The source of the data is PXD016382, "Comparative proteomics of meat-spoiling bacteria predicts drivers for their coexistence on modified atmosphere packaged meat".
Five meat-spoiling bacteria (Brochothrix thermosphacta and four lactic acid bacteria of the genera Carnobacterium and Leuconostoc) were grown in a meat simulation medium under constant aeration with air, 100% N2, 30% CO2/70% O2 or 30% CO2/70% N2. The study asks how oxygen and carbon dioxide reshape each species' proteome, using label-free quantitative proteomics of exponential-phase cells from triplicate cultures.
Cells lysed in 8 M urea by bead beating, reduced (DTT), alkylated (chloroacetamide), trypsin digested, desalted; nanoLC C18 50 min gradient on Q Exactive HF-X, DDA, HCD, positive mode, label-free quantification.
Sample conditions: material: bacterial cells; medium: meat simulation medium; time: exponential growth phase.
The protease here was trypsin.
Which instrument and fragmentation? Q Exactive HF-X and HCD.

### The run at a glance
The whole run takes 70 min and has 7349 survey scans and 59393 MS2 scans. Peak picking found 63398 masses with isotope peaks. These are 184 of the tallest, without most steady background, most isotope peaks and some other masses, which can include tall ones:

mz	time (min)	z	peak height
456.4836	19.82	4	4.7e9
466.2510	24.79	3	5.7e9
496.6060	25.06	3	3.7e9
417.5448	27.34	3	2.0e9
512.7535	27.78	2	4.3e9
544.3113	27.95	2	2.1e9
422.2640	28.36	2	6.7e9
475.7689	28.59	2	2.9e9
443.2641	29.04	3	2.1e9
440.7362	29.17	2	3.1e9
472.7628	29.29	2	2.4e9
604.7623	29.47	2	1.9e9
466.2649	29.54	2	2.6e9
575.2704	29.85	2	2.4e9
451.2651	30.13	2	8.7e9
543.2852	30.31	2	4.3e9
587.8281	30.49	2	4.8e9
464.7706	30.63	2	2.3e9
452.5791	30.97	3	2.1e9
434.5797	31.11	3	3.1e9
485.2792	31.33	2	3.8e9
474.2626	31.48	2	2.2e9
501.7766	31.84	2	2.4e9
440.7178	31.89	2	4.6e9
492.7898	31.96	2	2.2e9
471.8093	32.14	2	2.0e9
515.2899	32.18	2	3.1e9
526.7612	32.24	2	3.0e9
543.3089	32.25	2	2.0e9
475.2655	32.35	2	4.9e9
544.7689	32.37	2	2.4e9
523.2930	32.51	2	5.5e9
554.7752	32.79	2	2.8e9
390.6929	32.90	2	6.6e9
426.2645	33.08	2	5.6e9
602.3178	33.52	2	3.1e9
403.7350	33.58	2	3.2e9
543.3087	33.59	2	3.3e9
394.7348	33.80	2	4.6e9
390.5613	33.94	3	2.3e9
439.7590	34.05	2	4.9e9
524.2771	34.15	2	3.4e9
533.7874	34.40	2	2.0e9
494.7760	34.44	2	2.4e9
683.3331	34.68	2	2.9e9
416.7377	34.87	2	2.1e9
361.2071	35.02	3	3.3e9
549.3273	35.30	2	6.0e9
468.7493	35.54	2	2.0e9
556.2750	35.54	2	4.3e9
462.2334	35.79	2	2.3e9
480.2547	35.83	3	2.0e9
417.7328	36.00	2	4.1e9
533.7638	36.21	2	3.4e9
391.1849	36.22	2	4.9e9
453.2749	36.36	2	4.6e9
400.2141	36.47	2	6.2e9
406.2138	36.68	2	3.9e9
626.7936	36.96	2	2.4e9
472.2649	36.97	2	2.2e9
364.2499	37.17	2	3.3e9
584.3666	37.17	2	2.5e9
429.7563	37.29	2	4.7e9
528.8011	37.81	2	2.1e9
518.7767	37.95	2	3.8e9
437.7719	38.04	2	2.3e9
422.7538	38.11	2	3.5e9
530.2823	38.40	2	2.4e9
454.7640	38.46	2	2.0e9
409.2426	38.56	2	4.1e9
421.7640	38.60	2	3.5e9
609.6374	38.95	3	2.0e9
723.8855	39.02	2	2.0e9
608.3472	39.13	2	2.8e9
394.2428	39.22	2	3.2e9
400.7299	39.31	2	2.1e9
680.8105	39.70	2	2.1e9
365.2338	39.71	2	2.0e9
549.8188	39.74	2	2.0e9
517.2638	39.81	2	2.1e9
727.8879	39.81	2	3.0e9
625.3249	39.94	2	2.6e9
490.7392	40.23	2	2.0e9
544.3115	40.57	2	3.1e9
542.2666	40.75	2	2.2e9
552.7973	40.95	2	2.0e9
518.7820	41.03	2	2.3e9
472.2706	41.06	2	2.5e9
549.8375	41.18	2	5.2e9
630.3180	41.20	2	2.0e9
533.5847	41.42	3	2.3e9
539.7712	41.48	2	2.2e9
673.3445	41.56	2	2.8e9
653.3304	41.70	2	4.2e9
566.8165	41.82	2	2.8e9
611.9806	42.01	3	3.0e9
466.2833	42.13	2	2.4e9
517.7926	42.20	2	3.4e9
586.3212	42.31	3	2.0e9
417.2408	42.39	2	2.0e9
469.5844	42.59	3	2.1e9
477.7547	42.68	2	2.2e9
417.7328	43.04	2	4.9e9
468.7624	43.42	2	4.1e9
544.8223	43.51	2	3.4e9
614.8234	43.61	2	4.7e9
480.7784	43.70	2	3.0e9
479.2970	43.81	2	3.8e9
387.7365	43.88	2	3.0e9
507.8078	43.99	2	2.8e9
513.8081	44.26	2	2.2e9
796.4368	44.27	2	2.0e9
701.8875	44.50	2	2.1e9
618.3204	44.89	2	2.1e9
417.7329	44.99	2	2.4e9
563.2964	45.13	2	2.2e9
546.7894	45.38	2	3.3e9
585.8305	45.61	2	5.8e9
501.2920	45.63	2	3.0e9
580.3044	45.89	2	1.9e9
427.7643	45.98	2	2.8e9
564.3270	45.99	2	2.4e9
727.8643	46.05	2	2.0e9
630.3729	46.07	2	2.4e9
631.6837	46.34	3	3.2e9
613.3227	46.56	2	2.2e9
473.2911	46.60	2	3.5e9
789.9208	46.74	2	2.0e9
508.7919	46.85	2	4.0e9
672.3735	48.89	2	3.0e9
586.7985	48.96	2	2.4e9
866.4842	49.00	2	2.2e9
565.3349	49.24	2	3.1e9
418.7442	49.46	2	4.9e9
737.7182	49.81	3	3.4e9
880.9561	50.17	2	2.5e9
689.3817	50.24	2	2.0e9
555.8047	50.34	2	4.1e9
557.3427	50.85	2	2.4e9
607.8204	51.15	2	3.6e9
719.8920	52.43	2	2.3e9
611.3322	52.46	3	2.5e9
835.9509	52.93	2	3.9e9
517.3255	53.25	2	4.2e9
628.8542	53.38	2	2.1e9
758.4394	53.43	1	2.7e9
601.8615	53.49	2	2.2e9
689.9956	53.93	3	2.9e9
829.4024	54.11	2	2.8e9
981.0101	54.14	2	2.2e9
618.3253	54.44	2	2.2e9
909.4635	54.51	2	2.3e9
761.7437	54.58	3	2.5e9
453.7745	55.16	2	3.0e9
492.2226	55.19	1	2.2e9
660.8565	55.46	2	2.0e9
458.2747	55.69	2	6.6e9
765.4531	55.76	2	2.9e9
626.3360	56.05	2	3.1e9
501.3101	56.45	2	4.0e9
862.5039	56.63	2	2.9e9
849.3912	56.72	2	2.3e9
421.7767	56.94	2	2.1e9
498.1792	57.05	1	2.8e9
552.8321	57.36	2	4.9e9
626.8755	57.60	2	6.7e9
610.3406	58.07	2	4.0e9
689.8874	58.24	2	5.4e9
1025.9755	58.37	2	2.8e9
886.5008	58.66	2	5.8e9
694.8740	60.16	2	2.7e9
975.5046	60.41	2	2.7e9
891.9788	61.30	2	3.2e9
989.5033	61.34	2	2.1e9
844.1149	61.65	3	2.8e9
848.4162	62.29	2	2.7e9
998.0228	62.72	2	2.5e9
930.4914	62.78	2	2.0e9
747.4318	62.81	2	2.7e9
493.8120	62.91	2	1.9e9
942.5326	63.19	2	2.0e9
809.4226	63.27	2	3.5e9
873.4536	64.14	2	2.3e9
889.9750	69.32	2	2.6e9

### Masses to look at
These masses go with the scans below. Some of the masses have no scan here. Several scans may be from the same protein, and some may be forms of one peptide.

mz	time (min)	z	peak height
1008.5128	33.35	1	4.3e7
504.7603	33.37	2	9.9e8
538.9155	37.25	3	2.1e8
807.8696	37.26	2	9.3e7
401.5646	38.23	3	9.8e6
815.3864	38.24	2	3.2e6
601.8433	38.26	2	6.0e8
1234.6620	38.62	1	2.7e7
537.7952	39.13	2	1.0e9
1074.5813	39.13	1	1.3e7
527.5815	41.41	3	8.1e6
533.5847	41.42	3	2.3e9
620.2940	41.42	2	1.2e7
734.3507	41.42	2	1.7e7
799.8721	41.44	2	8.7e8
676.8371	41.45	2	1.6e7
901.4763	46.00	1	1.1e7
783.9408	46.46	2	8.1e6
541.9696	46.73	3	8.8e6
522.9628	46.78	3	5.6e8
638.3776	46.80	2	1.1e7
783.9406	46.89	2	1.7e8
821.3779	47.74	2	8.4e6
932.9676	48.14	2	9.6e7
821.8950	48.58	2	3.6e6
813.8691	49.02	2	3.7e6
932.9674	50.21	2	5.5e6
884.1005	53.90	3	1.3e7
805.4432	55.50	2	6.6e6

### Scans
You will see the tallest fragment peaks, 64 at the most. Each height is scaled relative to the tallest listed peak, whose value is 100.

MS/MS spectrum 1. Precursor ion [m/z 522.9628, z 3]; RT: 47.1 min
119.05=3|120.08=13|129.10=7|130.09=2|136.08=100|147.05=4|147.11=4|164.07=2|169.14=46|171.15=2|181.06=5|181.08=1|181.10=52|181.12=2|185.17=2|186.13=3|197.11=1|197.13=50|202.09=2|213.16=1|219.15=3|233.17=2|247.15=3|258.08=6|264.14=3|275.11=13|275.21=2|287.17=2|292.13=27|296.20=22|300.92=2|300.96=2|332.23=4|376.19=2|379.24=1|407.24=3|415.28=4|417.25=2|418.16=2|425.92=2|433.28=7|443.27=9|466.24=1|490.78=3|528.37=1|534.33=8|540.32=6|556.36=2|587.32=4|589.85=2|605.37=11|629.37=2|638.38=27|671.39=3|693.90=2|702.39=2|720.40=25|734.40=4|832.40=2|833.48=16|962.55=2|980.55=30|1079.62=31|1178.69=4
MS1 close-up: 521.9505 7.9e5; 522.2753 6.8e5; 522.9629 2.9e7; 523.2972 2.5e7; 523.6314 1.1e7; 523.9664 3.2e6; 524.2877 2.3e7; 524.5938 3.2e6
Possible peptides:
1. YQPVVFLDATTGKK (0.99)
Peak annotations:
- immonium Y, 136.08
- int PV, 197.13
- int PV-CO, 169.14
- y10, 1079.62
- y9, 980.55
- b2, 292.13
- y12^2, 638.38
- y7, 720.40
- int PVV, 296.20
- y8, 833.48
- b2-NH3, 275.11
- immonium F, 120.08
- y6, 605.37
- int PVVF, 443.27
- y5, 534.33
- y4, 433.28
- y1-H2O, 129.10
- y10^2, 540.32
- y4-H2O, 415.28
- y11, 1178.69
- b5, 587.32
- y3, 332.23
- y1, 147.11
- b6, 734.40
- int VF-CO, 219.15
- int GK, 186.13
- y9^2, 490.78
- int PVVFLD, 671.39
- a2, 264.14
- int VF, 247.15
- y11^2, 589.85
- y12-H2O^2, 629.37
- y12^3, 425.92
- int FLD, 376.19
- int PVVFL, 556.36
- y13-NH3^2, 693.90
- y1-NH3, 130.09
- y7-H2O, 702.39
- y2, 275.21
- int TGK, 287.17
- y8^2, 417.25
- y9-H2O, 962.55

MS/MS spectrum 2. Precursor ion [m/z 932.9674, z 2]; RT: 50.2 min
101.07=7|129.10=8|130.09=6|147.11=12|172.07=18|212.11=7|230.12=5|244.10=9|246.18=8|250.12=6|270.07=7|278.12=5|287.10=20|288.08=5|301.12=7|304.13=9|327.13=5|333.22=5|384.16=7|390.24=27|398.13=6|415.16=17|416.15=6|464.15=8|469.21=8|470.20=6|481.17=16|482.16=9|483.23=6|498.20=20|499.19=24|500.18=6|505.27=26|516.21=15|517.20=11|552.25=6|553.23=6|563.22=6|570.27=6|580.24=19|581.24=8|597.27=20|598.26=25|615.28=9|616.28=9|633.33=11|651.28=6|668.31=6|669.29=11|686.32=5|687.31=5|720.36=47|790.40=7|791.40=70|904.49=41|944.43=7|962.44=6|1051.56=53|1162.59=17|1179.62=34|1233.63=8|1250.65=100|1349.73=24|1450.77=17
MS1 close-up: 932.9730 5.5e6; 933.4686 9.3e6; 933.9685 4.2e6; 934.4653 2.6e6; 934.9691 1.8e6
Possible peptides:
1. NGDQTVAQFIASQN(deam)GSVK (0.99)
Peak annotations:
- y12, 1250.65
- y8, 791.40
- y10, 1051.56
- y7, 720.36
- y9, 904.49
- y11, 1179.62
- y4, 390.24
- y5, 505.27
- b6-NH3, 598.26
- y13, 1349.73
- b5-NH3, 499.19
- b5-H2O, 498.20
- b6-H2O, 597.27
- b3, 287.10
- b2, 172.07
- y14, 1450.77
- y11-NH3, 1162.59
- b4, 415.16
- b5, 516.21
- y1, 147.11
- y6, 633.33
- b7-NH3, 669.29
- b6, 615.28
- int DQ, 244.10
- y2, 246.18
- y12-NH3, 1233.63
- y1-H2O, 129.10
- b3-NH3, 270.07
- int GDQ, 301.12
- int QT-H2O, 212.11
- immonium Q, 101.07
- b9-NH3, 944.43
- b4-NH3, 398.13
- b7-H2O, 668.31
- y1-NH3, 130.09
- int QT, 230.12
- b7, 686.32
- y3, 333.22

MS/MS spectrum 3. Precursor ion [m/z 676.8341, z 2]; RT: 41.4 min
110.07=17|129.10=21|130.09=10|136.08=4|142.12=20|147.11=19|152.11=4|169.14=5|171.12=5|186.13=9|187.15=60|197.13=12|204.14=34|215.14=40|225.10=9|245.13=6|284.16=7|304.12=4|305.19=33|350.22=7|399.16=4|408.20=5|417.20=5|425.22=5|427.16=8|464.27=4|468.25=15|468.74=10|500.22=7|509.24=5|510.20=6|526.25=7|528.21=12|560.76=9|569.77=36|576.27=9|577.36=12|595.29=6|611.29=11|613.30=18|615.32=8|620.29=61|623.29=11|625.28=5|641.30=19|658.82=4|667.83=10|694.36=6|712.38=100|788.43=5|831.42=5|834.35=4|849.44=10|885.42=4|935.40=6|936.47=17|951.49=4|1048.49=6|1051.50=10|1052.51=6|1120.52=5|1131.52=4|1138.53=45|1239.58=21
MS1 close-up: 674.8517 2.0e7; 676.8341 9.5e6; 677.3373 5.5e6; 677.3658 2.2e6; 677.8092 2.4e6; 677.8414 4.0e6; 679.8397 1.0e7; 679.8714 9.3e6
Possible peptides:
1. ITSDSHPFYTGK (0.99)
Peak annotations:
- y6, 712.38
- y11^2, 620.29
- a2, 187.15
- y10, 1138.53
- b2, 215.14
- y10^2, 569.77
- y2, 204.14
- y3, 305.19
- y1-H2O, 129.10
- y11, 1239.58
- b6, 641.30
- y1, 147.11
- a6, 613.30
- immonium H, 110.07
- y8, 936.47
- y4, 468.25
- b2-H2O, 197.13
- y11-H2O^2, 611.29
- b6-H2O, 623.29
- p-H2O^2, 667.83
- y7, 849.44
- y9, 1051.50
- y8^2, 468.74
- y1-NH3, 130.09
- y10-H2O^2, 560.76
- y2-H2O, 186.13
- int SH, 225.10
- int SDSH, 427.16
- y5, 615.32
- b3-H2O, 284.16
- y9^2, 526.25
- y6-H2O, 694.36
- b9, 1048.49
- int PF, 245.13
- y7-H2O, 831.42
- int PFYT, 509.24
- y10-H2O, 1120.52
- int PFY, 408.20
- b4, 417.20
- y7^2, 425.22
- b8, 885.42
- int TSD, 304.12
- b10-H2O, 1131.52
- immonium Y, 136.08

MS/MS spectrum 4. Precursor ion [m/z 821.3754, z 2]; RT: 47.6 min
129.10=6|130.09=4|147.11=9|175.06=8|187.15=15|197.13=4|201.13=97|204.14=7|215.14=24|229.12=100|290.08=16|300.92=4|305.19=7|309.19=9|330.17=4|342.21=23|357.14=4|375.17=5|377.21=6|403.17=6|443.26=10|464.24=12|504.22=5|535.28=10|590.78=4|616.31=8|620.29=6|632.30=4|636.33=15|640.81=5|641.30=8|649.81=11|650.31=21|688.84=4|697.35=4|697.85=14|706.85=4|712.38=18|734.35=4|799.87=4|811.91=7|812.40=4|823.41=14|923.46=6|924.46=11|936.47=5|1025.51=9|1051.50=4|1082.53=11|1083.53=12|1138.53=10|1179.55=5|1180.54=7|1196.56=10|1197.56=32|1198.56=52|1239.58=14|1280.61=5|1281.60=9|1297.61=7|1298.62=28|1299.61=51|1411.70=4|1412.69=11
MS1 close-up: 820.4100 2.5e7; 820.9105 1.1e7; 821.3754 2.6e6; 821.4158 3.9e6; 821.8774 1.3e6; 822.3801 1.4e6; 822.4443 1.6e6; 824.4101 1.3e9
Possible peptides:
1. (carb)-MDITSDSHPFYTGK (0.40)
2. none of these (0.60)
Peak annotations:
- y6, 712.38
- b2, 290.08
- y11, 1239.58
- y10, 1138.53
- y1, 147.11
- b1, 175.06
- y3, 305.19
- y2, 204.14
- y11^2, 620.29
- b3, 403.17
- y1-H2O, 129.10
- a3, 375.17
- y8, 936.47
- b4, 504.22
- y9, 1051.50
- y13^2, 734.35
- y1-NH3, 130.09

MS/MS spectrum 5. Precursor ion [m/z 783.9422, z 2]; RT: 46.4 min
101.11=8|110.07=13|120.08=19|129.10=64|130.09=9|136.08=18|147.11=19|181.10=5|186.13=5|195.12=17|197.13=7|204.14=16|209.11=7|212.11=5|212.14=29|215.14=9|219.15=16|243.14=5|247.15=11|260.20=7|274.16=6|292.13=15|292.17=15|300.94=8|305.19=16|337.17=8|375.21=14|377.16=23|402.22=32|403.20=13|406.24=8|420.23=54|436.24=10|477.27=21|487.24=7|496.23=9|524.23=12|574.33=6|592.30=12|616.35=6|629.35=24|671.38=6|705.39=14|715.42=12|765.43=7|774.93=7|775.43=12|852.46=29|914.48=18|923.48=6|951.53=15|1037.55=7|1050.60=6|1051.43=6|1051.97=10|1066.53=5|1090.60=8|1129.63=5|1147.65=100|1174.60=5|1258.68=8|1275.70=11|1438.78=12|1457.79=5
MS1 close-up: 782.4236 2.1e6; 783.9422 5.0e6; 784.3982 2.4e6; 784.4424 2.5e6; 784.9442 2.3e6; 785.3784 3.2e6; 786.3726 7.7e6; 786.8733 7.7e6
Possible peptides:
1. KYQPVVFLDATTGK (0.99)
Peak annotations:
- y11, 1147.65
- y1-H2O, 129.10
- b3, 420.23
- b3-H2O, 402.22
- y8, 852.46
- y12-H2O^2, 629.35
- y5, 477.27
- immonium F, 120.08
- y1, 147.11
- immonium Y, 136.08
- y2, 204.14
- int VF-CO, 219.15
- y3, 305.19
- y9, 951.53
- b2, 292.17
- int YQ, 292.13
- y7, 705.39
- b3-NH3, 403.20
- p-NH3^2, 775.43
- b6, 715.42
- y13, 1438.78
- y6, 592.30
- int VF, 247.15
- y12, 1275.70
- y1-NH3, 130.09
- y12-NH3, 1258.68
- a1, 101.11
- b9, 1090.60
- y4, 406.24
- p-H2O^2, 774.93
- int PV, 197.13
- int PVVFLD, 671.38
- y11^2, 574.33
- b5, 616.35
- y10, 1050.60
- b2-H2O, 274.16
- y11-H2O, 1129.63
- y2-H2O, 186.13

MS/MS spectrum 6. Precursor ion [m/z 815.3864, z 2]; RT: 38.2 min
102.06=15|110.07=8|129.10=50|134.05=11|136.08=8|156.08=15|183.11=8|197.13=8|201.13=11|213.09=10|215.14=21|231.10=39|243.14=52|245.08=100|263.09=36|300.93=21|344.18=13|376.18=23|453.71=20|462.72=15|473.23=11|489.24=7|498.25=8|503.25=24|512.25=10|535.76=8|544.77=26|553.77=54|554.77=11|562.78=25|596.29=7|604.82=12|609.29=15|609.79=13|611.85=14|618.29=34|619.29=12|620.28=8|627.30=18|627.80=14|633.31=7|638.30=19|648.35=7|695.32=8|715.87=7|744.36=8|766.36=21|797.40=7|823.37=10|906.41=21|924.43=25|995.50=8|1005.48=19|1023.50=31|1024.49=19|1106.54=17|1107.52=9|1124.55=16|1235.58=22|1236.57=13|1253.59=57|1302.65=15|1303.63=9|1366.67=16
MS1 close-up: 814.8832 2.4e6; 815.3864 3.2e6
Possible peptides: no reliable match

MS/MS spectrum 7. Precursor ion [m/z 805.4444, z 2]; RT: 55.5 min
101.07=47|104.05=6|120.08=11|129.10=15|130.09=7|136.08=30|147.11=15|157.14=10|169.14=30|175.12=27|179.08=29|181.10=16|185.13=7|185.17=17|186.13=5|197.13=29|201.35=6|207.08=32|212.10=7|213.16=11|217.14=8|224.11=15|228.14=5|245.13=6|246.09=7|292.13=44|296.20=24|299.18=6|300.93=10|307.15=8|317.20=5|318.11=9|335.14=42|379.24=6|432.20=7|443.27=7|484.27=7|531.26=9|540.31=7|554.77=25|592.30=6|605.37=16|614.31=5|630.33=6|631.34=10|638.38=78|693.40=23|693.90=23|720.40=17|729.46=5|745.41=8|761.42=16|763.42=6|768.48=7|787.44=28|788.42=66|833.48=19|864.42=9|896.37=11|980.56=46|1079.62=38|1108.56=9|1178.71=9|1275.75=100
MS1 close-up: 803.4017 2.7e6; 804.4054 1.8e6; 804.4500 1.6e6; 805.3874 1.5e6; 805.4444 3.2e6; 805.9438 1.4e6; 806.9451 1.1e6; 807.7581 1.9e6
Compared with scan 1, this peptide measures about 43.01 Da heavier. Recurring here: that scan's y1, y6, y7, y8, y9, y10, y10^2 and y12^2. Moved by the same mass: that scan's b2 to 335.14, b5 to 630.33.
Possible peptides:
1. (carb)-YQPVVFLDATTGKK (0.80)
2. none of these (0.20)
Peak annotations:
- y12, 1275.75
- y12^2, 638.38
- immonium Q, 101.07
- y9, 980.56
- b2, 335.14
- y10, 1079.62
- b1, 207.08
- immonium Y, 136.08
- int PV-CO, 169.14
- a1, 179.08
- int PV, 197.13
- int PVV, 296.20
- y13-NH3^2, 693.90
- y13-H2O^2, 693.40
- y8, 833.48
- y7, 720.40
- y6, 605.37
- y1-H2O, 129.10
- y1, 147.11
- immonium F, 120.08
- b4, 531.26
- b2-NH3, 318.11
- a2, 307.15
- int PVVF, 443.27
- b3, 432.20
- y10^2, 540.31
- y1-NH3, 130.09
- b5, 630.33
- int GK, 186.13

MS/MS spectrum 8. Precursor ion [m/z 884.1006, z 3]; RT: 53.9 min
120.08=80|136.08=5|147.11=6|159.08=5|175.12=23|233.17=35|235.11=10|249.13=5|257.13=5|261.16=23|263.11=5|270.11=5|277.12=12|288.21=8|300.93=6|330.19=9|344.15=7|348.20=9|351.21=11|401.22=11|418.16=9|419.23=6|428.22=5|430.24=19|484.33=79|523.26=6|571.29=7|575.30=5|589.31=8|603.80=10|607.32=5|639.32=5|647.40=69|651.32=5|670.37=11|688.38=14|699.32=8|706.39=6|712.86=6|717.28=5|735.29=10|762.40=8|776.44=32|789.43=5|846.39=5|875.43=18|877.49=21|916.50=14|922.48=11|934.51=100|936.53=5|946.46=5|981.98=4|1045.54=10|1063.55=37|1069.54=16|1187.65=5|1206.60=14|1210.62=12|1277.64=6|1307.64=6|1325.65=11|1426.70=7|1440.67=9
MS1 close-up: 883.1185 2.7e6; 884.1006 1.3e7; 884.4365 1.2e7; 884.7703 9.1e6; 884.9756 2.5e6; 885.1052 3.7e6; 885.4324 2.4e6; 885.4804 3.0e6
Possible peptides:
1. FLSASTVTSNDTTDFEGTEYPVIR (0.99)
Peak annotations:
- y8, 934.51
- immonium F, 120.08
- y4, 484.33
- y5, 647.40
- y9, 1063.55
- a2, 233.17
- y6, 776.44
- y1, 175.12
- b2, 261.16
- y7, 877.49
- b7-H2O, 688.38
- y8-H2O, 916.50
- y10, 1210.62
- int FE, 277.12
- y11, 1325.65
- b4-H2O, 401.22
- y9-H2O, 1045.54
- int DF-CO, 235.11
- int TSND, 418.16
- b3-H2O, 330.19
- b3, 348.20
- b14, 1440.67
- y2, 288.21
- b6-H2O, 589.31
- y12, 1426.70
- b7, 706.39
- b4, 419.23
- y11-H2O, 1307.64
- immonium Y, 136.08
- b8-H2O, 789.43
- int DF, 263.11
- int FE-CO, 249.13
- int SA, 159.08
- b6, 607.32

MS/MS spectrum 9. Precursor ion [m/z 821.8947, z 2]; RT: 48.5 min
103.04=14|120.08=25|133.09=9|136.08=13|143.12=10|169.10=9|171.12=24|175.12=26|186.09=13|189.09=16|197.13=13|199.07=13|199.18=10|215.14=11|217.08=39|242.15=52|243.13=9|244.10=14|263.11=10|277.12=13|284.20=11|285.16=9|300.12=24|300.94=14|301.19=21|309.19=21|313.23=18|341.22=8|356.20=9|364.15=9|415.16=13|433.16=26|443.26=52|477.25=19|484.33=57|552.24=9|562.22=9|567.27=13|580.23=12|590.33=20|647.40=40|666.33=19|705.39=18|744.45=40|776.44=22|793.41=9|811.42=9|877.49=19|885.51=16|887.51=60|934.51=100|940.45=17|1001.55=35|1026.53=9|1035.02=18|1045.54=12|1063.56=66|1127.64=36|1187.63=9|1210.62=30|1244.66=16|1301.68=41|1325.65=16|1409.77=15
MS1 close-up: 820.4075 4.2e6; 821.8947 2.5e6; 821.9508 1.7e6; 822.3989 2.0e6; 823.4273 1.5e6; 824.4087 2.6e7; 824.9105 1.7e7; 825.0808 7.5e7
Compared with scan 8, the neutral mass is about 1007.51 Da lighter. The peaks in common include that scan's y4, y5, y6, y7, y8, y9, y10 and y11. Moved by the same mass: scan 8's b14 to 433.16 (b4 here).
Possible peptides:
1. DTTDFEGTEYPVIR (0.99)
Peak annotations:
- y8, 934.51
- y9, 1063.56
- y4, 484.33
- y5, 647.40
- b2, 217.08
- y10, 1210.62
- b4, 433.16
- y1, 175.12
- immonium F, 120.08
- b3-H2O, 300.12
- y6, 776.44
- y7, 877.49
- a2, 189.09
- y11, 1325.65
- immonium Y, 136.08
- int FE, 277.12
- b2-H2O, 199.07
- int PV, 197.13
- b5, 580.23
- y9-H2O, 1045.54
- int DF, 263.11
- int TDF, 364.15
- b5-H2O, 562.22

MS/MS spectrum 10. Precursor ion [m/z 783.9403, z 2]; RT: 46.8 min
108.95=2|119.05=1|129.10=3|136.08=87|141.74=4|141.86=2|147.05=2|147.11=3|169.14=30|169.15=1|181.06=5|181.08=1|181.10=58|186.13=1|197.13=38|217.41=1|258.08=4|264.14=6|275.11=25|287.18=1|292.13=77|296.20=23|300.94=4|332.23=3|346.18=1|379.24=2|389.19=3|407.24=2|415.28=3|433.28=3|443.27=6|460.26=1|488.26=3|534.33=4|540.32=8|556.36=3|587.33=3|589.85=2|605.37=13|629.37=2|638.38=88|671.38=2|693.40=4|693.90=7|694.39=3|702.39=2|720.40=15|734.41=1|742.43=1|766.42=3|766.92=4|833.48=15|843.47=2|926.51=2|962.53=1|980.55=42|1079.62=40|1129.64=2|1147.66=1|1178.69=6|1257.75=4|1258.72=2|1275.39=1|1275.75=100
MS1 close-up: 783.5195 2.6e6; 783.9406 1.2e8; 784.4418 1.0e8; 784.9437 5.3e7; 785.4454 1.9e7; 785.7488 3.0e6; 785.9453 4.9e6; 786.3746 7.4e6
The same neutral mass as scan 1, at another charge and at about the same time. Recurring here: that scan's y7, y8, y9, y10, y10^2, y11, y11^2 and y12^2.
Possible peptides:
1. YQPVVFLDATTGKK (0.99)
Peak annotations:
- y12, 1275.75
- y12^2, 638.38
- immonium Y, 136.08
- b2, 292.13
- y9, 980.55
- y10, 1079.62
- int PV, 197.13
- int PV-CO, 169.14
- b2-NH3, 275.11
- int PVV, 296.20
- y8, 833.48
- y7, 720.40
- y6, 605.37
- y10^2, 540.32
- y13-NH3^2, 693.90
- int PVVF, 443.27
- y11, 1178.69
- a2, 264.14
- y5, 534.33
- y13-H2O^2, 693.40
- y12-H2O, 1257.75
- int PVVFL, 556.36
- y1, 147.11
- b4, 488.26
- y1-H2O, 129.10
- b5, 587.33
- y4, 433.28
- y3, 332.23
- b3, 389.19
- int PVVFLD, 671.38
- y12-H2O^2, 629.37
- y11^2, 589.85
- y7-H2O, 702.39
- y12-NH3, 1258.72
- int GK, 186.13
- a4, 460.26
- int TGK, 287.18

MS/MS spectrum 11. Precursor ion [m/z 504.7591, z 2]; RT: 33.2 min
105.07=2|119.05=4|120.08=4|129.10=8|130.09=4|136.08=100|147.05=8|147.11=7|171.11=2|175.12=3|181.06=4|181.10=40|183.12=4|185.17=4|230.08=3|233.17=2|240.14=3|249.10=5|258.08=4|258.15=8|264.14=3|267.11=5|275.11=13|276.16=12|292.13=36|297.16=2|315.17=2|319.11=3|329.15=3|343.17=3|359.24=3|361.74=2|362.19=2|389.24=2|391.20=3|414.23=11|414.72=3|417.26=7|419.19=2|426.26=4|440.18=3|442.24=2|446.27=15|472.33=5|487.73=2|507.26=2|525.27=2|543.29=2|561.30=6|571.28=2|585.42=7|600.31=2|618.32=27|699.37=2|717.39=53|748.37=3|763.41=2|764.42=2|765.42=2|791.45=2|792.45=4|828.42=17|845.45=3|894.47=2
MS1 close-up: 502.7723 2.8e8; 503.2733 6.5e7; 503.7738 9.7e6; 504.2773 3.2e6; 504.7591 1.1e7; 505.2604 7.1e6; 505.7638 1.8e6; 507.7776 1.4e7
Possible peptides:
1. YQVGDGIEK (0.99)
Peak annotations:
- immonium Y, 136.08
- y7, 717.39
- b2, 292.13
- y6, 618.32
- y8-NH3, 828.42
- y4, 446.27
- b2-NH3, 275.11
- y2, 276.16
- y2-H2O, 258.15
- y1-H2O, 129.10
- y1, 147.11
- y5, 561.30
- y1-NH3, 130.09
- int GDGI, 343.17
- y8, 845.45
- int VGDG, 329.15
- int GDG, 230.08
- a2, 264.14
- b3, 391.20
- int GI, 171.11
- y3, 389.24
- y7-H2O, 699.37
- y5-H2O, 543.29
- y6-H2O, 600.31

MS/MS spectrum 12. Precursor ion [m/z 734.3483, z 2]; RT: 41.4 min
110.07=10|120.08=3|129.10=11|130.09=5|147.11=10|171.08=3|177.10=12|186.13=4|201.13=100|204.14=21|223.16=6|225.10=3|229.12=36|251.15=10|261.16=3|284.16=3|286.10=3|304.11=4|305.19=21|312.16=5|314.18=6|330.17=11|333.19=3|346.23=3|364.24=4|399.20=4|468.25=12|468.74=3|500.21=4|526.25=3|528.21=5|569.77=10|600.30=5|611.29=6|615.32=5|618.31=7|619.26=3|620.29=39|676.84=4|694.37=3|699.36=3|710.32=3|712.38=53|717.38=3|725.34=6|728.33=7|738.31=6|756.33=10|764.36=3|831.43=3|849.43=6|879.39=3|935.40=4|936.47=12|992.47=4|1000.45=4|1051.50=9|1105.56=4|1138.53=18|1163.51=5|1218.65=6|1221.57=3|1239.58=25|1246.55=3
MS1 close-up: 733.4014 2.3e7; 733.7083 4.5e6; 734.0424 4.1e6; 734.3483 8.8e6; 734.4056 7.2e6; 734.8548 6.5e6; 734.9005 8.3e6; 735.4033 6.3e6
Against scan 3, the neutral mass is about 115.03 Da heavier. The two peak together, so the shorter may have broken off the longer in the ion source. Recurring here: that scan's y8, y8^2, y9, y9^2, y10, y10^2, y11 and y11^2. Moved by the same mass: that scan's b2 to 330.17 (b3 here), b6 to 756.33 (b7 here), b8 to 1000.45 (b9 here), b9 to 1163.51 (b10 here).
Possible peptides:
1. DITSDSHPFYTGK (0.99)
Peak annotations:
- a2, 201.13
- y6, 712.38
- y11^2, 620.29
- b2, 229.12
- y11, 1239.58
- y2, 204.14
- y3, 305.19
- y10, 1138.53
- y4, 468.25
- y8, 936.47
- y1-H2O, 129.10
- b3, 330.17
- immonium H, 110.07
- y10^2, 569.77
- b7, 756.33
- y1, 147.11
- y9, 1051.50
- a7, 728.33
- y11-H2O^2, 611.29
- p-H2O^2, 725.34
- y7, 849.43
- b7-H2O, 738.31
- b10, 1163.51
- b3-H2O, 312.16
- y5, 615.32
- y1-NH3, 130.09
- y2-H2O, 186.13
- y12^2, 676.84
- b9, 1000.45
- b4-H2O, 399.20
- y8^2, 468.74
- y11-H2O, 1221.57
- b6, 619.26
- y6-H2O, 694.37
- y9^2, 526.25
- y7-H2O, 831.43
- b11-H2O, 1246.55
- immonium F, 120.08
- int SH, 225.10

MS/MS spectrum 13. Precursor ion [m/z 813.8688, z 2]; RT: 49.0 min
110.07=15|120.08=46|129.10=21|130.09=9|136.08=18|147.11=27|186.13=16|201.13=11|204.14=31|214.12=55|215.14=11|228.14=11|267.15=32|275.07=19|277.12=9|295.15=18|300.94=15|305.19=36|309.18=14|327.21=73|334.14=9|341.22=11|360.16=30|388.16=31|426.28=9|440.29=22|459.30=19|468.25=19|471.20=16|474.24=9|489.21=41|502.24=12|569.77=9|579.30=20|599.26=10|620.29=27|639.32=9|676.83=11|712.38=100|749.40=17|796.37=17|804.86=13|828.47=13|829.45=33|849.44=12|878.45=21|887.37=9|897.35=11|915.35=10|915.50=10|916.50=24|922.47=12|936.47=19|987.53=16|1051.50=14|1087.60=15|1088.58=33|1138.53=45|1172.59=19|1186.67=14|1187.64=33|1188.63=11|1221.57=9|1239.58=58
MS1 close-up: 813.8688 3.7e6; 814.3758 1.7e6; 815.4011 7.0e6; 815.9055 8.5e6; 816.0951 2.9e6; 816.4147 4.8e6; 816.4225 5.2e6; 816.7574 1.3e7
Relative to scan 12, this peptide measures about 159.04 Da heavier. Shared peaks include that scan's y7, y8, y9, y10, y10^2, y11, y11^2 and y12^2. Shifted by that mass: scan 12's b2 to 388.16 (b3 here), b3 to 489.21 (b4 here).
Possible peptides:
1. (fo)-MDITSDSHPFYTGK (0.85)
2. none of these (0.15)
Peak annotations:
- y6, 712.38
- y11, 1239.58
- immonium F, 120.08
- y10, 1138.53
- b4, 489.21
- y3, 305.19
- y2, 204.14
- b3, 388.16
- a3, 360.16
- y1, 147.11
- y11^2, 620.29
- y1-H2O, 129.10
- y4, 468.25
- b2, 275.07
- y8, 936.47
- immonium Y, 136.08
- y2-H2O, 186.13
- b4-H2O, 471.20
- immonium H, 110.07
- y9, 1051.50
- p-H2O^2, 804.86
- y7, 849.44
- b8-H2O, 897.35
- y12^2, 676.83
- int IT, 215.14
- y1-NH3, 130.09
- y11-H2O, 1221.57
- y10^2, 569.77

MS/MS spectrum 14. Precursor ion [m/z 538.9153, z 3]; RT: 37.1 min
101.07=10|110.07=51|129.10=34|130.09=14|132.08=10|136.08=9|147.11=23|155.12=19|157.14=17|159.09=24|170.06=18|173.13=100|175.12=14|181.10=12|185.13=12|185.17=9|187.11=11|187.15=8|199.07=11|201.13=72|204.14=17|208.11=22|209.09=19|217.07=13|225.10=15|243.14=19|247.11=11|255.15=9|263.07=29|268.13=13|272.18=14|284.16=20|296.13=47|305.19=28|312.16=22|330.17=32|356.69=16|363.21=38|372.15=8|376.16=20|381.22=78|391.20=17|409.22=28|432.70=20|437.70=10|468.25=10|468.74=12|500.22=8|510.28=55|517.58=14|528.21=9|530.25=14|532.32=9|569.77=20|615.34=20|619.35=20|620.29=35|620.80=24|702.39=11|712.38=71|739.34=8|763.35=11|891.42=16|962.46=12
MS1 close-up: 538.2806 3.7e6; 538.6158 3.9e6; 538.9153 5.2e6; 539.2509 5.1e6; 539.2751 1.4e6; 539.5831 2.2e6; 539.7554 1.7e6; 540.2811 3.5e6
Relative to scan 13, this peptide measures about 12.00 Da lighter. Shared peaks include scan 13's y1, y2, y3, y4, y6 and y10^2. Moved by the same mass: that scan's b2 to 263.07, b3 to 376.16.
Possible peptides:
1. M(ox)DITSDSHPFYTGK (0.99)
Peak annotations:
- y6, 712.38
- immonium H, 110.07
- y1-H2O, 129.10
- int DIT, 330.17
- b2, 263.07
- y3, 305.19
- y1, 147.11
- b3-CH4SO, 312.16
- b3, 376.16
- y10^2, 569.77
- y2, 204.14
- y6^2, 356.69
- p-CH4SO^3, 517.58
- y1-NH3, 130.09
- y8^2, 468.74
- y2-NH3, 187.11
- b2-CH4SO, 199.07
- y4, 468.25
- immonium Y, 136.08

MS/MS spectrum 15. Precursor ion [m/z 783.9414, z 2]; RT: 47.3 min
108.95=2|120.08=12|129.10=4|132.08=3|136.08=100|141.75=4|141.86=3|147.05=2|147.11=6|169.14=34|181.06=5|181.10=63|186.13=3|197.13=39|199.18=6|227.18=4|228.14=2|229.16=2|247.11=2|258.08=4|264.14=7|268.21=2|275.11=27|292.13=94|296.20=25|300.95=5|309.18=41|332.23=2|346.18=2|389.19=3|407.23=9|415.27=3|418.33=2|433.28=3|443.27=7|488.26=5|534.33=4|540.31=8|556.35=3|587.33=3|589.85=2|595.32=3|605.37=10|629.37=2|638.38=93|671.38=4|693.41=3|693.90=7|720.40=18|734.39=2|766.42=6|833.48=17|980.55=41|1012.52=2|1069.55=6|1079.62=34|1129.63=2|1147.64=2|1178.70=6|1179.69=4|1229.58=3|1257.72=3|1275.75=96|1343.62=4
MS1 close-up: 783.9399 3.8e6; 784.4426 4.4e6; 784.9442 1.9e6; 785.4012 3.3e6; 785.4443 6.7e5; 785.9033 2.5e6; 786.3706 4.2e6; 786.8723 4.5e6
The same neutral mass as scan 1, in a different charge state and at about the same time. The peaks in common include that scan's y7, y8, y9, y10, y10^2, y11, y11^2 and y12^2.
Possible peptides:
1. YQPVVFLDATTGKK (0.99)
Peak annotations:
- immonium Y, 136.08
- y12, 1275.75
- b2, 292.13
- y12^2, 638.38
- y9, 980.55
- int PV, 197.13
- y10, 1079.62
- int PV-CO, 169.14
- b2-NH3, 275.11
- int PVV, 296.20
- y7, 720.40
- y8, 833.48
- immonium F, 120.08
- y6, 605.37
- y10^2, 540.31
- a2, 264.14
- y13-NH3^2, 693.90
- int PVVF, 443.27
- y1, 147.11
- y11, 1178.70
- b4, 488.26
- y1-H2O, 129.10
- int PVVFLD, 671.38
- y5, 534.33
- b3, 389.19
- y13-H2O^2, 693.41
- y4, 433.28
- int GK, 186.13
- y4-H2O, 415.27
- y3, 332.23
- b6, 734.39
- y12-H2O^2, 629.37
- y11^2, 589.85

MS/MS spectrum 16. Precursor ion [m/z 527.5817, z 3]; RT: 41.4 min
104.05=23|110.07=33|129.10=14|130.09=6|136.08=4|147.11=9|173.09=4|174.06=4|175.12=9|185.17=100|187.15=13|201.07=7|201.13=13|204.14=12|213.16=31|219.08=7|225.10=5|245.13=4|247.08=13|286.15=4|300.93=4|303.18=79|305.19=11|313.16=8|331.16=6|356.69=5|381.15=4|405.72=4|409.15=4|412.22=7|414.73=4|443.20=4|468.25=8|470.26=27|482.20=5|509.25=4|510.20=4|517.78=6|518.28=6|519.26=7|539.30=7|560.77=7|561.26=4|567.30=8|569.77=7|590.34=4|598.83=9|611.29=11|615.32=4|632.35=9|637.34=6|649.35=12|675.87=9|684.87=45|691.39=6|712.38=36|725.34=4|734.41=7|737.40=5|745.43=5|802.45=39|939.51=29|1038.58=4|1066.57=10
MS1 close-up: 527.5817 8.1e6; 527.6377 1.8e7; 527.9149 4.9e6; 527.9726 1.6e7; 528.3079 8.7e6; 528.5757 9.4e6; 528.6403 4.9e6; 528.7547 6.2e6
Possible peptides:
1. MDITSD(-h2o)SHPFYTGK (0.30)
2. MDIT(-h2o)SDSHPFYTGK (0.25)
3. MDITS(-h2o)DSHPFYTGK (0.15)
4. MDITSDS(-h2o)HPFYTGK (0.15)
Localization is not certain.
Peak annotations (first sequence):
- y6, 712.38
- immonium H, 110.07
- immonium M, 104.05
- y1-H2O, 129.10
- b2, 247.08
- y2, 204.14
- y11^2, 611.29
- y3, 305.19
- y1, 147.11
- y4, 468.25
- a2, 219.08
- y10^2, 560.77
- y1-NH3, 130.09
- y6^2, 356.69
- y5, 615.32
- immonium Y, 136.08
- b4-H2O, 443.20
- y13^2, 725.34
- int PFYT, 509.25
- int SD(-h2o)SH, 409.15

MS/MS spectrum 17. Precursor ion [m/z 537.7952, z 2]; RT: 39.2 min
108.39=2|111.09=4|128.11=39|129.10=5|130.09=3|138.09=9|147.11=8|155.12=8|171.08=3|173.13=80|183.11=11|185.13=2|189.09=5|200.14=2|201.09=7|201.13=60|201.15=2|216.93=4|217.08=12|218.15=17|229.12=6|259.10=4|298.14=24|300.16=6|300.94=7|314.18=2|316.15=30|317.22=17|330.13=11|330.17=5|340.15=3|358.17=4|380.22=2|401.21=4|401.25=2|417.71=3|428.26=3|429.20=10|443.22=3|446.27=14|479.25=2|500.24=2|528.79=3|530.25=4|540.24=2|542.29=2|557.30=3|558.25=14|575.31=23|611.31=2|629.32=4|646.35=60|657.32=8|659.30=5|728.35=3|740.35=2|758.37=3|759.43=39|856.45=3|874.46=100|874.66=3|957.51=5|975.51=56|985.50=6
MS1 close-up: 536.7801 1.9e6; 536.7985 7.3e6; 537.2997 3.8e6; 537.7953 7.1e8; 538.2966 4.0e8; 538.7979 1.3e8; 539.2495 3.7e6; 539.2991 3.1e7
Possible peptides:
1. VTDLAEEVAK (0.99)
Peak annotations:
- y8, 874.46
- a2, 173.13
- y6, 646.35
- b2, 201.13
- y9, 975.51
- y7, 759.43
- b3, 316.15
- b3-H2O, 298.14
- y5, 575.31
- y2, 218.15
- y3, 317.22
- y4, 446.27
- int TD, 217.08
- int AEE, 330.13
- b2-H2O, 183.11
- int DLAE, 429.20
- y1, 147.11
- int DL, 229.12
- int DLA, 300.16
- int TD-CO, 189.09
- int TDL, 330.17
- y1-H2O, 129.10
- int EEV, 358.17
- int EE, 259.10
- int TDLA, 401.21
- b6, 629.32
- int EEV-H2O, 340.15
- y8-H2O, 856.45
- p-H2O^2, 528.79
- int LAEE, 443.22
- b7, 758.37
- y1-NH3, 130.09
- y4-H2O, 428.26
- y5-H2O, 557.30
- y7^2, 380.22
- y2-H2O, 200.14
- int LA, 185.13
- y9-H2O^2, 479.25
- b7-H2O, 740.35
- b6-H2O, 611.31
- int LAE, 314.18

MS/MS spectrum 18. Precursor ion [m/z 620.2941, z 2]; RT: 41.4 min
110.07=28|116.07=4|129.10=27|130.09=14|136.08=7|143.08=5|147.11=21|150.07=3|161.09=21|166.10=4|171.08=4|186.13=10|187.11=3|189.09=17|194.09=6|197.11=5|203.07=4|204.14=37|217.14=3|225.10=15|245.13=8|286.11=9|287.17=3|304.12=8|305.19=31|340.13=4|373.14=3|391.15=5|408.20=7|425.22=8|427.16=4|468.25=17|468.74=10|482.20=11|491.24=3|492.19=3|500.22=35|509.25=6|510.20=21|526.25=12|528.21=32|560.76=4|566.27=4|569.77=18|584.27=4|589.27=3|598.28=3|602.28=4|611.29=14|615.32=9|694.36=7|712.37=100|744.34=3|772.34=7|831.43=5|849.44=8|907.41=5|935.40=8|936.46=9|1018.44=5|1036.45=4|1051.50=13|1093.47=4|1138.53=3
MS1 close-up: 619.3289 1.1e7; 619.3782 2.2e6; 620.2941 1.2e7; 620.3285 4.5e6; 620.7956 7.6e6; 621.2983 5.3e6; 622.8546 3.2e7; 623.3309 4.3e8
Compared with scan 3, this peptide measures about 113.08 Da lighter. The two peak together, so the shorter may have broken off the longer in the ion source. The peaks in common include that scan's y7, y7^2, y8, y8^2, y9, y9^2, y10 and y10^2. Shifted by that mass: that scan's b4 to 304.12 (b3 here), b6 to 528.21 (b5 here), b8 to 772.34 (b7 here), b9 to 935.40 (b8 here).
Possible peptides:
1. TSDSHPFYTGK (0.99)
Peak annotations:
- y6, 712.37
- y2, 204.14
- a5, 500.22
- b5, 528.21
- y3, 305.19
- immonium H, 110.07
- y1-H2O, 129.10
- y1, 147.11
- b5-H2O, 510.20
- a2, 161.09
- y10^2, 569.77
- y4, 468.25
- b2, 189.09
- int SH, 225.10
- p-H2O^2, 611.29
- y1-NH3, 130.09
- y9, 1051.50
- y9^2, 526.25
- y2-H2O, 186.13
- y8^2, 468.74
- b3-H2O, 286.11
- y8, 936.46
- y5, 615.32
- b8, 935.40
- b3, 304.12
- int PF, 245.13
- y7, 849.44
- y7^2, 425.22
- y6-H2O, 694.36
- int PFY, 408.20
- b7, 772.34
- immonium Y, 136.08
- int PFYT, 509.25
- y7-H2O, 831.43
- b4, 391.15
- b9-H2O, 1018.44
- int SH-CO, 197.11
- a8, 907.41
- b2-H2O, 171.08
- b10, 1093.47
- int DSH, 340.13
- int SDSH, 427.16
- int SD, 203.07
- y10-H2O^2, 560.76
- int PFYTG, 566.27
- b9, 1036.45
- y2-NH3, 187.11
- b4-H2O, 373.14
- y10, 1138.53
- int PF-CO, 217.14
- a7, 744.34
- y3-H2O, 287.17

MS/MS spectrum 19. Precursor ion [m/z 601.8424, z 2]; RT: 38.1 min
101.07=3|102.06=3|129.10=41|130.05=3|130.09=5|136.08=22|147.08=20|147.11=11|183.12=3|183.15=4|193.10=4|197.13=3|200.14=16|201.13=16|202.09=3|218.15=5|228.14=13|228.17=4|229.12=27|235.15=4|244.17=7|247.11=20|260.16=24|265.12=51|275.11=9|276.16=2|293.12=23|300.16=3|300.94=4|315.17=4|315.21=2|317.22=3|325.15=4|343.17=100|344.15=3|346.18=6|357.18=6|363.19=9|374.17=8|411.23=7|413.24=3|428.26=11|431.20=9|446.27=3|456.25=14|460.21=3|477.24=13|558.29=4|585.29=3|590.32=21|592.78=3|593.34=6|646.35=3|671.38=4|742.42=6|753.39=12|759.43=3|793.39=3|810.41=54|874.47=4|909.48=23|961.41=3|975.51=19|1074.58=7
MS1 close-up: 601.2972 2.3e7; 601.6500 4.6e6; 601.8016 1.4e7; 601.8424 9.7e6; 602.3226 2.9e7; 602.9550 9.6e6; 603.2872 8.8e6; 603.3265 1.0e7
Relative to scan 17, this peptide measures about 128.09 Da heavier. The peaks in common include that scan's y1, y2, y3, y4, y6, y7, y8 and y9.
Possible peptides:
1. KVTDLAEEVAK (0.90)
Peak annotations:
- y1-H2O, 129.10
- y9, 975.51
- y2-H2O, 200.14
- y2-NH3, 201.13
- y1, 147.11
- y4-H2O, 428.26
- y10, 1074.58
- y1-NH3, 130.09
- y2, 218.15
- y8, 874.47
- b2, 228.17
- y6, 646.35
- immonium E, 102.06
- y4, 446.27
- y3, 317.22
- y7, 759.43
Likely co-fragmented peptide: EYVGYLNSEK (2+, m/z 601.30): y2 276.16, b2 293.12, y3 363.19, y4 477.24, y5 590.32, y6 753.39, y7 810.41, y8 909.48

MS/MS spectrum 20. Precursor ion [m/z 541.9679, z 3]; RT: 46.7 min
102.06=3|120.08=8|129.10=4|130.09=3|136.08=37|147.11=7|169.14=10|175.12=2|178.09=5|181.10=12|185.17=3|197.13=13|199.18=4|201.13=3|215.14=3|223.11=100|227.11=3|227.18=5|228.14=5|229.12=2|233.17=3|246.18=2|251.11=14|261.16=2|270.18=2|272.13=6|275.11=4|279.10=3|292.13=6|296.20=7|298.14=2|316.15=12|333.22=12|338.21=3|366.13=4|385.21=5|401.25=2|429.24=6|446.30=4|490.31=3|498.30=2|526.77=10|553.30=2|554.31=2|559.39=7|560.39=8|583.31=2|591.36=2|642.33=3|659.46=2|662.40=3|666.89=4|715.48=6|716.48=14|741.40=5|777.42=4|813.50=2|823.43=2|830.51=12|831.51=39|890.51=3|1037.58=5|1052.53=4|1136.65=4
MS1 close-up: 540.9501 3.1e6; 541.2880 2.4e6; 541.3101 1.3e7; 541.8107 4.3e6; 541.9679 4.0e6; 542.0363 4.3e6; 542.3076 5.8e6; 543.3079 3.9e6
Relative to scan 15, this peptide measures about 57.01 Da heavier. The peaks in common include scan 15's b2 and y1. Shifted by that mass: scan 15's y4 to 490.31, y5 to 591.36, y6 to 662.40, y7 to 777.42, y8 to 890.51.
Possible peptides:
1. YQPVVFLDATTGK(cam)K (0.70)
2. none of these (0.30)
Peak annotations:
- immonium Y, 136.08
- immonium F, 120.08
- y1, 147.11
- b2, 292.13
- y9, 1037.58
- y1-H2O, 129.10
- y7, 777.42
- y10, 1136.65
- b2-NH3, 275.11
- y12^2, 666.89
- y8, 890.51
- y1-NH3, 130.09
- y6, 662.40
- y4, 490.31
- y5, 591.36

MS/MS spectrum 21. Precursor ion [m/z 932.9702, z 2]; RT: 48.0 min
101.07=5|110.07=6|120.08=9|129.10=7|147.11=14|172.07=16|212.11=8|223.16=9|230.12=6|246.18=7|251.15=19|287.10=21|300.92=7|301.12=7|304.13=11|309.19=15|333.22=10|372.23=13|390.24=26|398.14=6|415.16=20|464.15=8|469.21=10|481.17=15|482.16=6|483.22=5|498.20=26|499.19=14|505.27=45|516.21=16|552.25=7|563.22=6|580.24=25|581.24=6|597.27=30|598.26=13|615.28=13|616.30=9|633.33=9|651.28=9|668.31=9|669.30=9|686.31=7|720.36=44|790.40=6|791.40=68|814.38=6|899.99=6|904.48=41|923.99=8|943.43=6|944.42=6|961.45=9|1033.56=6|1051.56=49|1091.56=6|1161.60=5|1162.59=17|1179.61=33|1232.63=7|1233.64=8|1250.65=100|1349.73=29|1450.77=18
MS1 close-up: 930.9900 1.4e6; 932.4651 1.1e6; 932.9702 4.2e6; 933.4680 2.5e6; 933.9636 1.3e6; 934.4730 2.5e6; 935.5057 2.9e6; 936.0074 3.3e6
Same precursor as scan 2, but 2 min earlier. Shared peaks include scan 2's y7, y8, y9, y10, y11, y12, y13 and y14.
Possible peptides:
1. NGDQTVAQFIASQN(deam)GSVK (0.99)
Peak annotations:
- y12, 1250.65
- y8, 791.40
- y10, 1051.56
- y5, 505.27
- y7, 720.36
- y9, 904.48
- y11, 1179.61
- b6-H2O, 597.27
- y13, 1349.73
- b5-H2O, 498.20
- y4, 390.24
- b3, 287.10
- b4, 415.16
- y14, 1450.77
- y11-NH3, 1162.59
- b2, 172.07
- b5, 516.21
- y1, 147.11
- b5-NH3, 499.19
- b6, 615.28
- y4-H2O, 372.23
- b6-NH3, 598.26
- y3, 333.22
- b9, 961.45
- y6, 633.33
- immonium F, 120.08
- y6-NH3, 616.30
- b7-NH3, 669.30
- b7-H2O, 668.31
- int QT-H2O, 212.11
- y12-H2O iso1, 1233.64
- y2, 246.18
- y12-H2O, 1232.63
- y1-H2O, 129.10
- int GDQ, 301.12
- b8, 814.38
- b4-NH3, 398.14
- b9-NH3, 944.42
- b9-H2O, 943.43
- int QT, 230.12
- y11-H2O, 1161.60
- immonium Q, 101.07

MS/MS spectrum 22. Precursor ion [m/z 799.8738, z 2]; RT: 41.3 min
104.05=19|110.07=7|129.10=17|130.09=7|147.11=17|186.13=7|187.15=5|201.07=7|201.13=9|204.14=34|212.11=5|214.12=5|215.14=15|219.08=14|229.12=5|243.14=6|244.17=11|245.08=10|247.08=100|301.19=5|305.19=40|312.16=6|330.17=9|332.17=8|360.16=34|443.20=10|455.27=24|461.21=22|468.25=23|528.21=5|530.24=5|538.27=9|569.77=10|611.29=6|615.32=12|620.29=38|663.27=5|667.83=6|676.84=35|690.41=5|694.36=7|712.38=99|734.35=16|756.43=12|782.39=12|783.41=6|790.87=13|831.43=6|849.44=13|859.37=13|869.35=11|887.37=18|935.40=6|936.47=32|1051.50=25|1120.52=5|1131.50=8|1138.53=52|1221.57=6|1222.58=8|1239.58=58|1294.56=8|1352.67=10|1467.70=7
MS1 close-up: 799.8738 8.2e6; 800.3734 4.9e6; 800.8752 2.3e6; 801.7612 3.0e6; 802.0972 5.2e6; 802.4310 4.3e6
Relative to scan 14, this peptide measures about 15.99 Da lighter. Shared peaks include scan 14's y1, y2, y3, y4, y6 and y10^2. Shifted by that mass: that scan's b2 to 247.08, b3 to 360.16.
Possible peptides:
1. MDITSDSHPFYTGK (0.99)
Peak annotations:
- b2, 247.08
- y6, 712.38
- y11, 1239.58
- y10, 1138.53
- y3, 305.19
- y11^2, 620.29
- y12^2, 676.84
- y2, 204.14
- b3, 360.16
- y8, 936.47
- y9, 1051.50
- y4, 468.25
- b4, 461.21
- immonium M, 104.05
- b8, 887.37
- y1, 147.11
- y1-H2O, 129.10
- y13^2, 734.35
- int IT, 215.14
- a2, 219.08
- a8, 859.37
- p-H2O^2, 790.87
- y7, 849.44
- y5, 615.32
- b8-H2O, 869.35
- b4-H2O, 443.20
- y10^2, 569.77
- y12, 1352.67
- int DI-CO, 201.13
- b11, 1294.56
- y11-H2O iso1, 1222.58
- a3, 332.17
- b10, 1131.50
- y2-H2O, 186.13
- y1-NH3, 130.09
- y6-H2O, 694.36
- immonium H, 110.07
- y13, 1467.70
- y11-H2O, 1221.57
- y11-H2O^2, 611.29
- y12-H2O^2, 667.83
- y7-H2O, 831.43
- int DI, 229.12
- y10-H2O, 1120.52
- int IT-CO, 187.15
- b6, 663.27
- b5-H2O, 530.24

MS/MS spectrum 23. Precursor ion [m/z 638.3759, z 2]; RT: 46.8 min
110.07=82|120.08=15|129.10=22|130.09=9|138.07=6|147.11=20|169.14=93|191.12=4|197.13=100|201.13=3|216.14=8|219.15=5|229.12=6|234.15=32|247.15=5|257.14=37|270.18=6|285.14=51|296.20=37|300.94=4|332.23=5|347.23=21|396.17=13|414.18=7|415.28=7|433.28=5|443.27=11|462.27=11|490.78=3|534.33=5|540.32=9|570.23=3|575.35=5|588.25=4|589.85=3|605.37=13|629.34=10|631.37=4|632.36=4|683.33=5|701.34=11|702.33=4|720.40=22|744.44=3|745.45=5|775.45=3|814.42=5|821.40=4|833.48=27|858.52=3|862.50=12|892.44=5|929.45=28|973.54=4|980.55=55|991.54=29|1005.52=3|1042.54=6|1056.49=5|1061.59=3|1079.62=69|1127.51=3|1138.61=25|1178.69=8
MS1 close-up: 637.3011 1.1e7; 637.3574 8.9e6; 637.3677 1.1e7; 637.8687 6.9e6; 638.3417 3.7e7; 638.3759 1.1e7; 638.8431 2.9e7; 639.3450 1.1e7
Relative to scan 10, the neutral mass is about 291.13 Da lighter. Recurring here: that scan's y6, y7, y8, y9, y10, y10^2, y11 and y11^2. Moved by the same mass: that scan's b4 to 197.13 (b2 here), b5 to 296.20 (b3 here).
Possible peptides:
1. PVVFLDATTGKK (0.99)
Peak annotations:
- b2, 197.13
- a2, 169.14
- y10, 1079.62
- y9, 980.55
- b3, 296.20
- y8, 833.48
- y7, 720.40
- y1-H2O, 129.10
- y1, 147.11
- immonium F, 120.08
- y6, 605.37
- b4, 443.27
- y1-NH3, 130.09
- y10^2, 540.32
- y11, 1178.69
- a4, 415.28
- int LD, 229.12
- y4, 433.28
- int VF-CO, 219.15
- int VF, 247.15
- y5, 534.33
- y3, 332.23
- y9^2, 490.78
- int LD-CO, 201.13
- y11^2, 589.85

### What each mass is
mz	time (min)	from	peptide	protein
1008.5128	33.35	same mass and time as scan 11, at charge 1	YQVGDGIEK	tsf
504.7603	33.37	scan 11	YQVGDGIEK	tsf
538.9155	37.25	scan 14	M(ox)DITSDSHPFYTGK	rpmE2
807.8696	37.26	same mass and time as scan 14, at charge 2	M(ox)DITSDSHPFYTGK	rpmE2
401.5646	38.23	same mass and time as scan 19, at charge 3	KVTDLAEEVAK	tsf
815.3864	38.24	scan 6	unknown	-
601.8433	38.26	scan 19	KVTDLAEEVAK	tsf
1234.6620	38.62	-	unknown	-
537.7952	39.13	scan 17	VTDLAEEVAK	tsf
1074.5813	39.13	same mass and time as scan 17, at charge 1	VTDLAEEVAK	tsf
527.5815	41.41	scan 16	MDITSD(-h2o)SHPFYTGK (site uncertain)	rpmE2
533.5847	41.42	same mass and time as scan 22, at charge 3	MDITSDSHPFYTGK	rpmE2
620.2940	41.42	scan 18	TSDSHPFYTGK	rpmE2
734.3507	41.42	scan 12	DITSDSHPFYTGK	rpmE2
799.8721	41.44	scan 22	MDITSDSHPFYTGK	rpmE2
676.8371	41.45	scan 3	ITSDSHPFYTGK	rpmE2
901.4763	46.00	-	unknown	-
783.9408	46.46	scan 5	KYQPVVFLDATTGK	rpmE2
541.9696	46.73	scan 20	YQPVVFLDATTGK(cam)K (uncertain)	rpmE2, if the peptide is right
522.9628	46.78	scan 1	YQPVVFLDATTGKK	rpmE2
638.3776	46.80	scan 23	PVVFLDATTGKK	rpmE2
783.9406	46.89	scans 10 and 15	YQPVVFLDATTGKK	rpmE2
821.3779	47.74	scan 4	(carb)-MDITSDSHPFYTGK (only a guess)	rpmE2, if the peptide is right
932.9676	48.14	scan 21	NGDQTVAQFIASQN(deam)GSVK	tsf
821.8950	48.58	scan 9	DTTDFEGTEYPVIR	rpmE2
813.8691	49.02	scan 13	(fo)-MDITSDSHPFYTGK	rpmE2
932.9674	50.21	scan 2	NGDQTVAQFIASQN(deam)GSVK	tsf
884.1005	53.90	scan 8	FLSASTVTSNDTTDFEGTEYPVIR	rpmE2
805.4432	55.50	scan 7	(carb)-YQPVVFLDATTGKK (uncertain)	rpmE2, if the peptide is right

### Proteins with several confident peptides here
- Scans 1, 3, 5, 8, 9, 10, 12, 13, 14, 15, 16, 18, 22 and 23: 9 peptides of Large ribosomal subunit protein bL31B (rpmE2, A0A9Q3XT55). These scans cover residues 8-60 of its 88 residues. Scans 4, 7 and 20 may belong here too.
- Scans 2, 11, 17, 19 and 21: 4 peptides of Elongation factor Ts (tsf, A0A9Q3T072). These scans cover residues 247-264 and 269-288 of its 291 residues.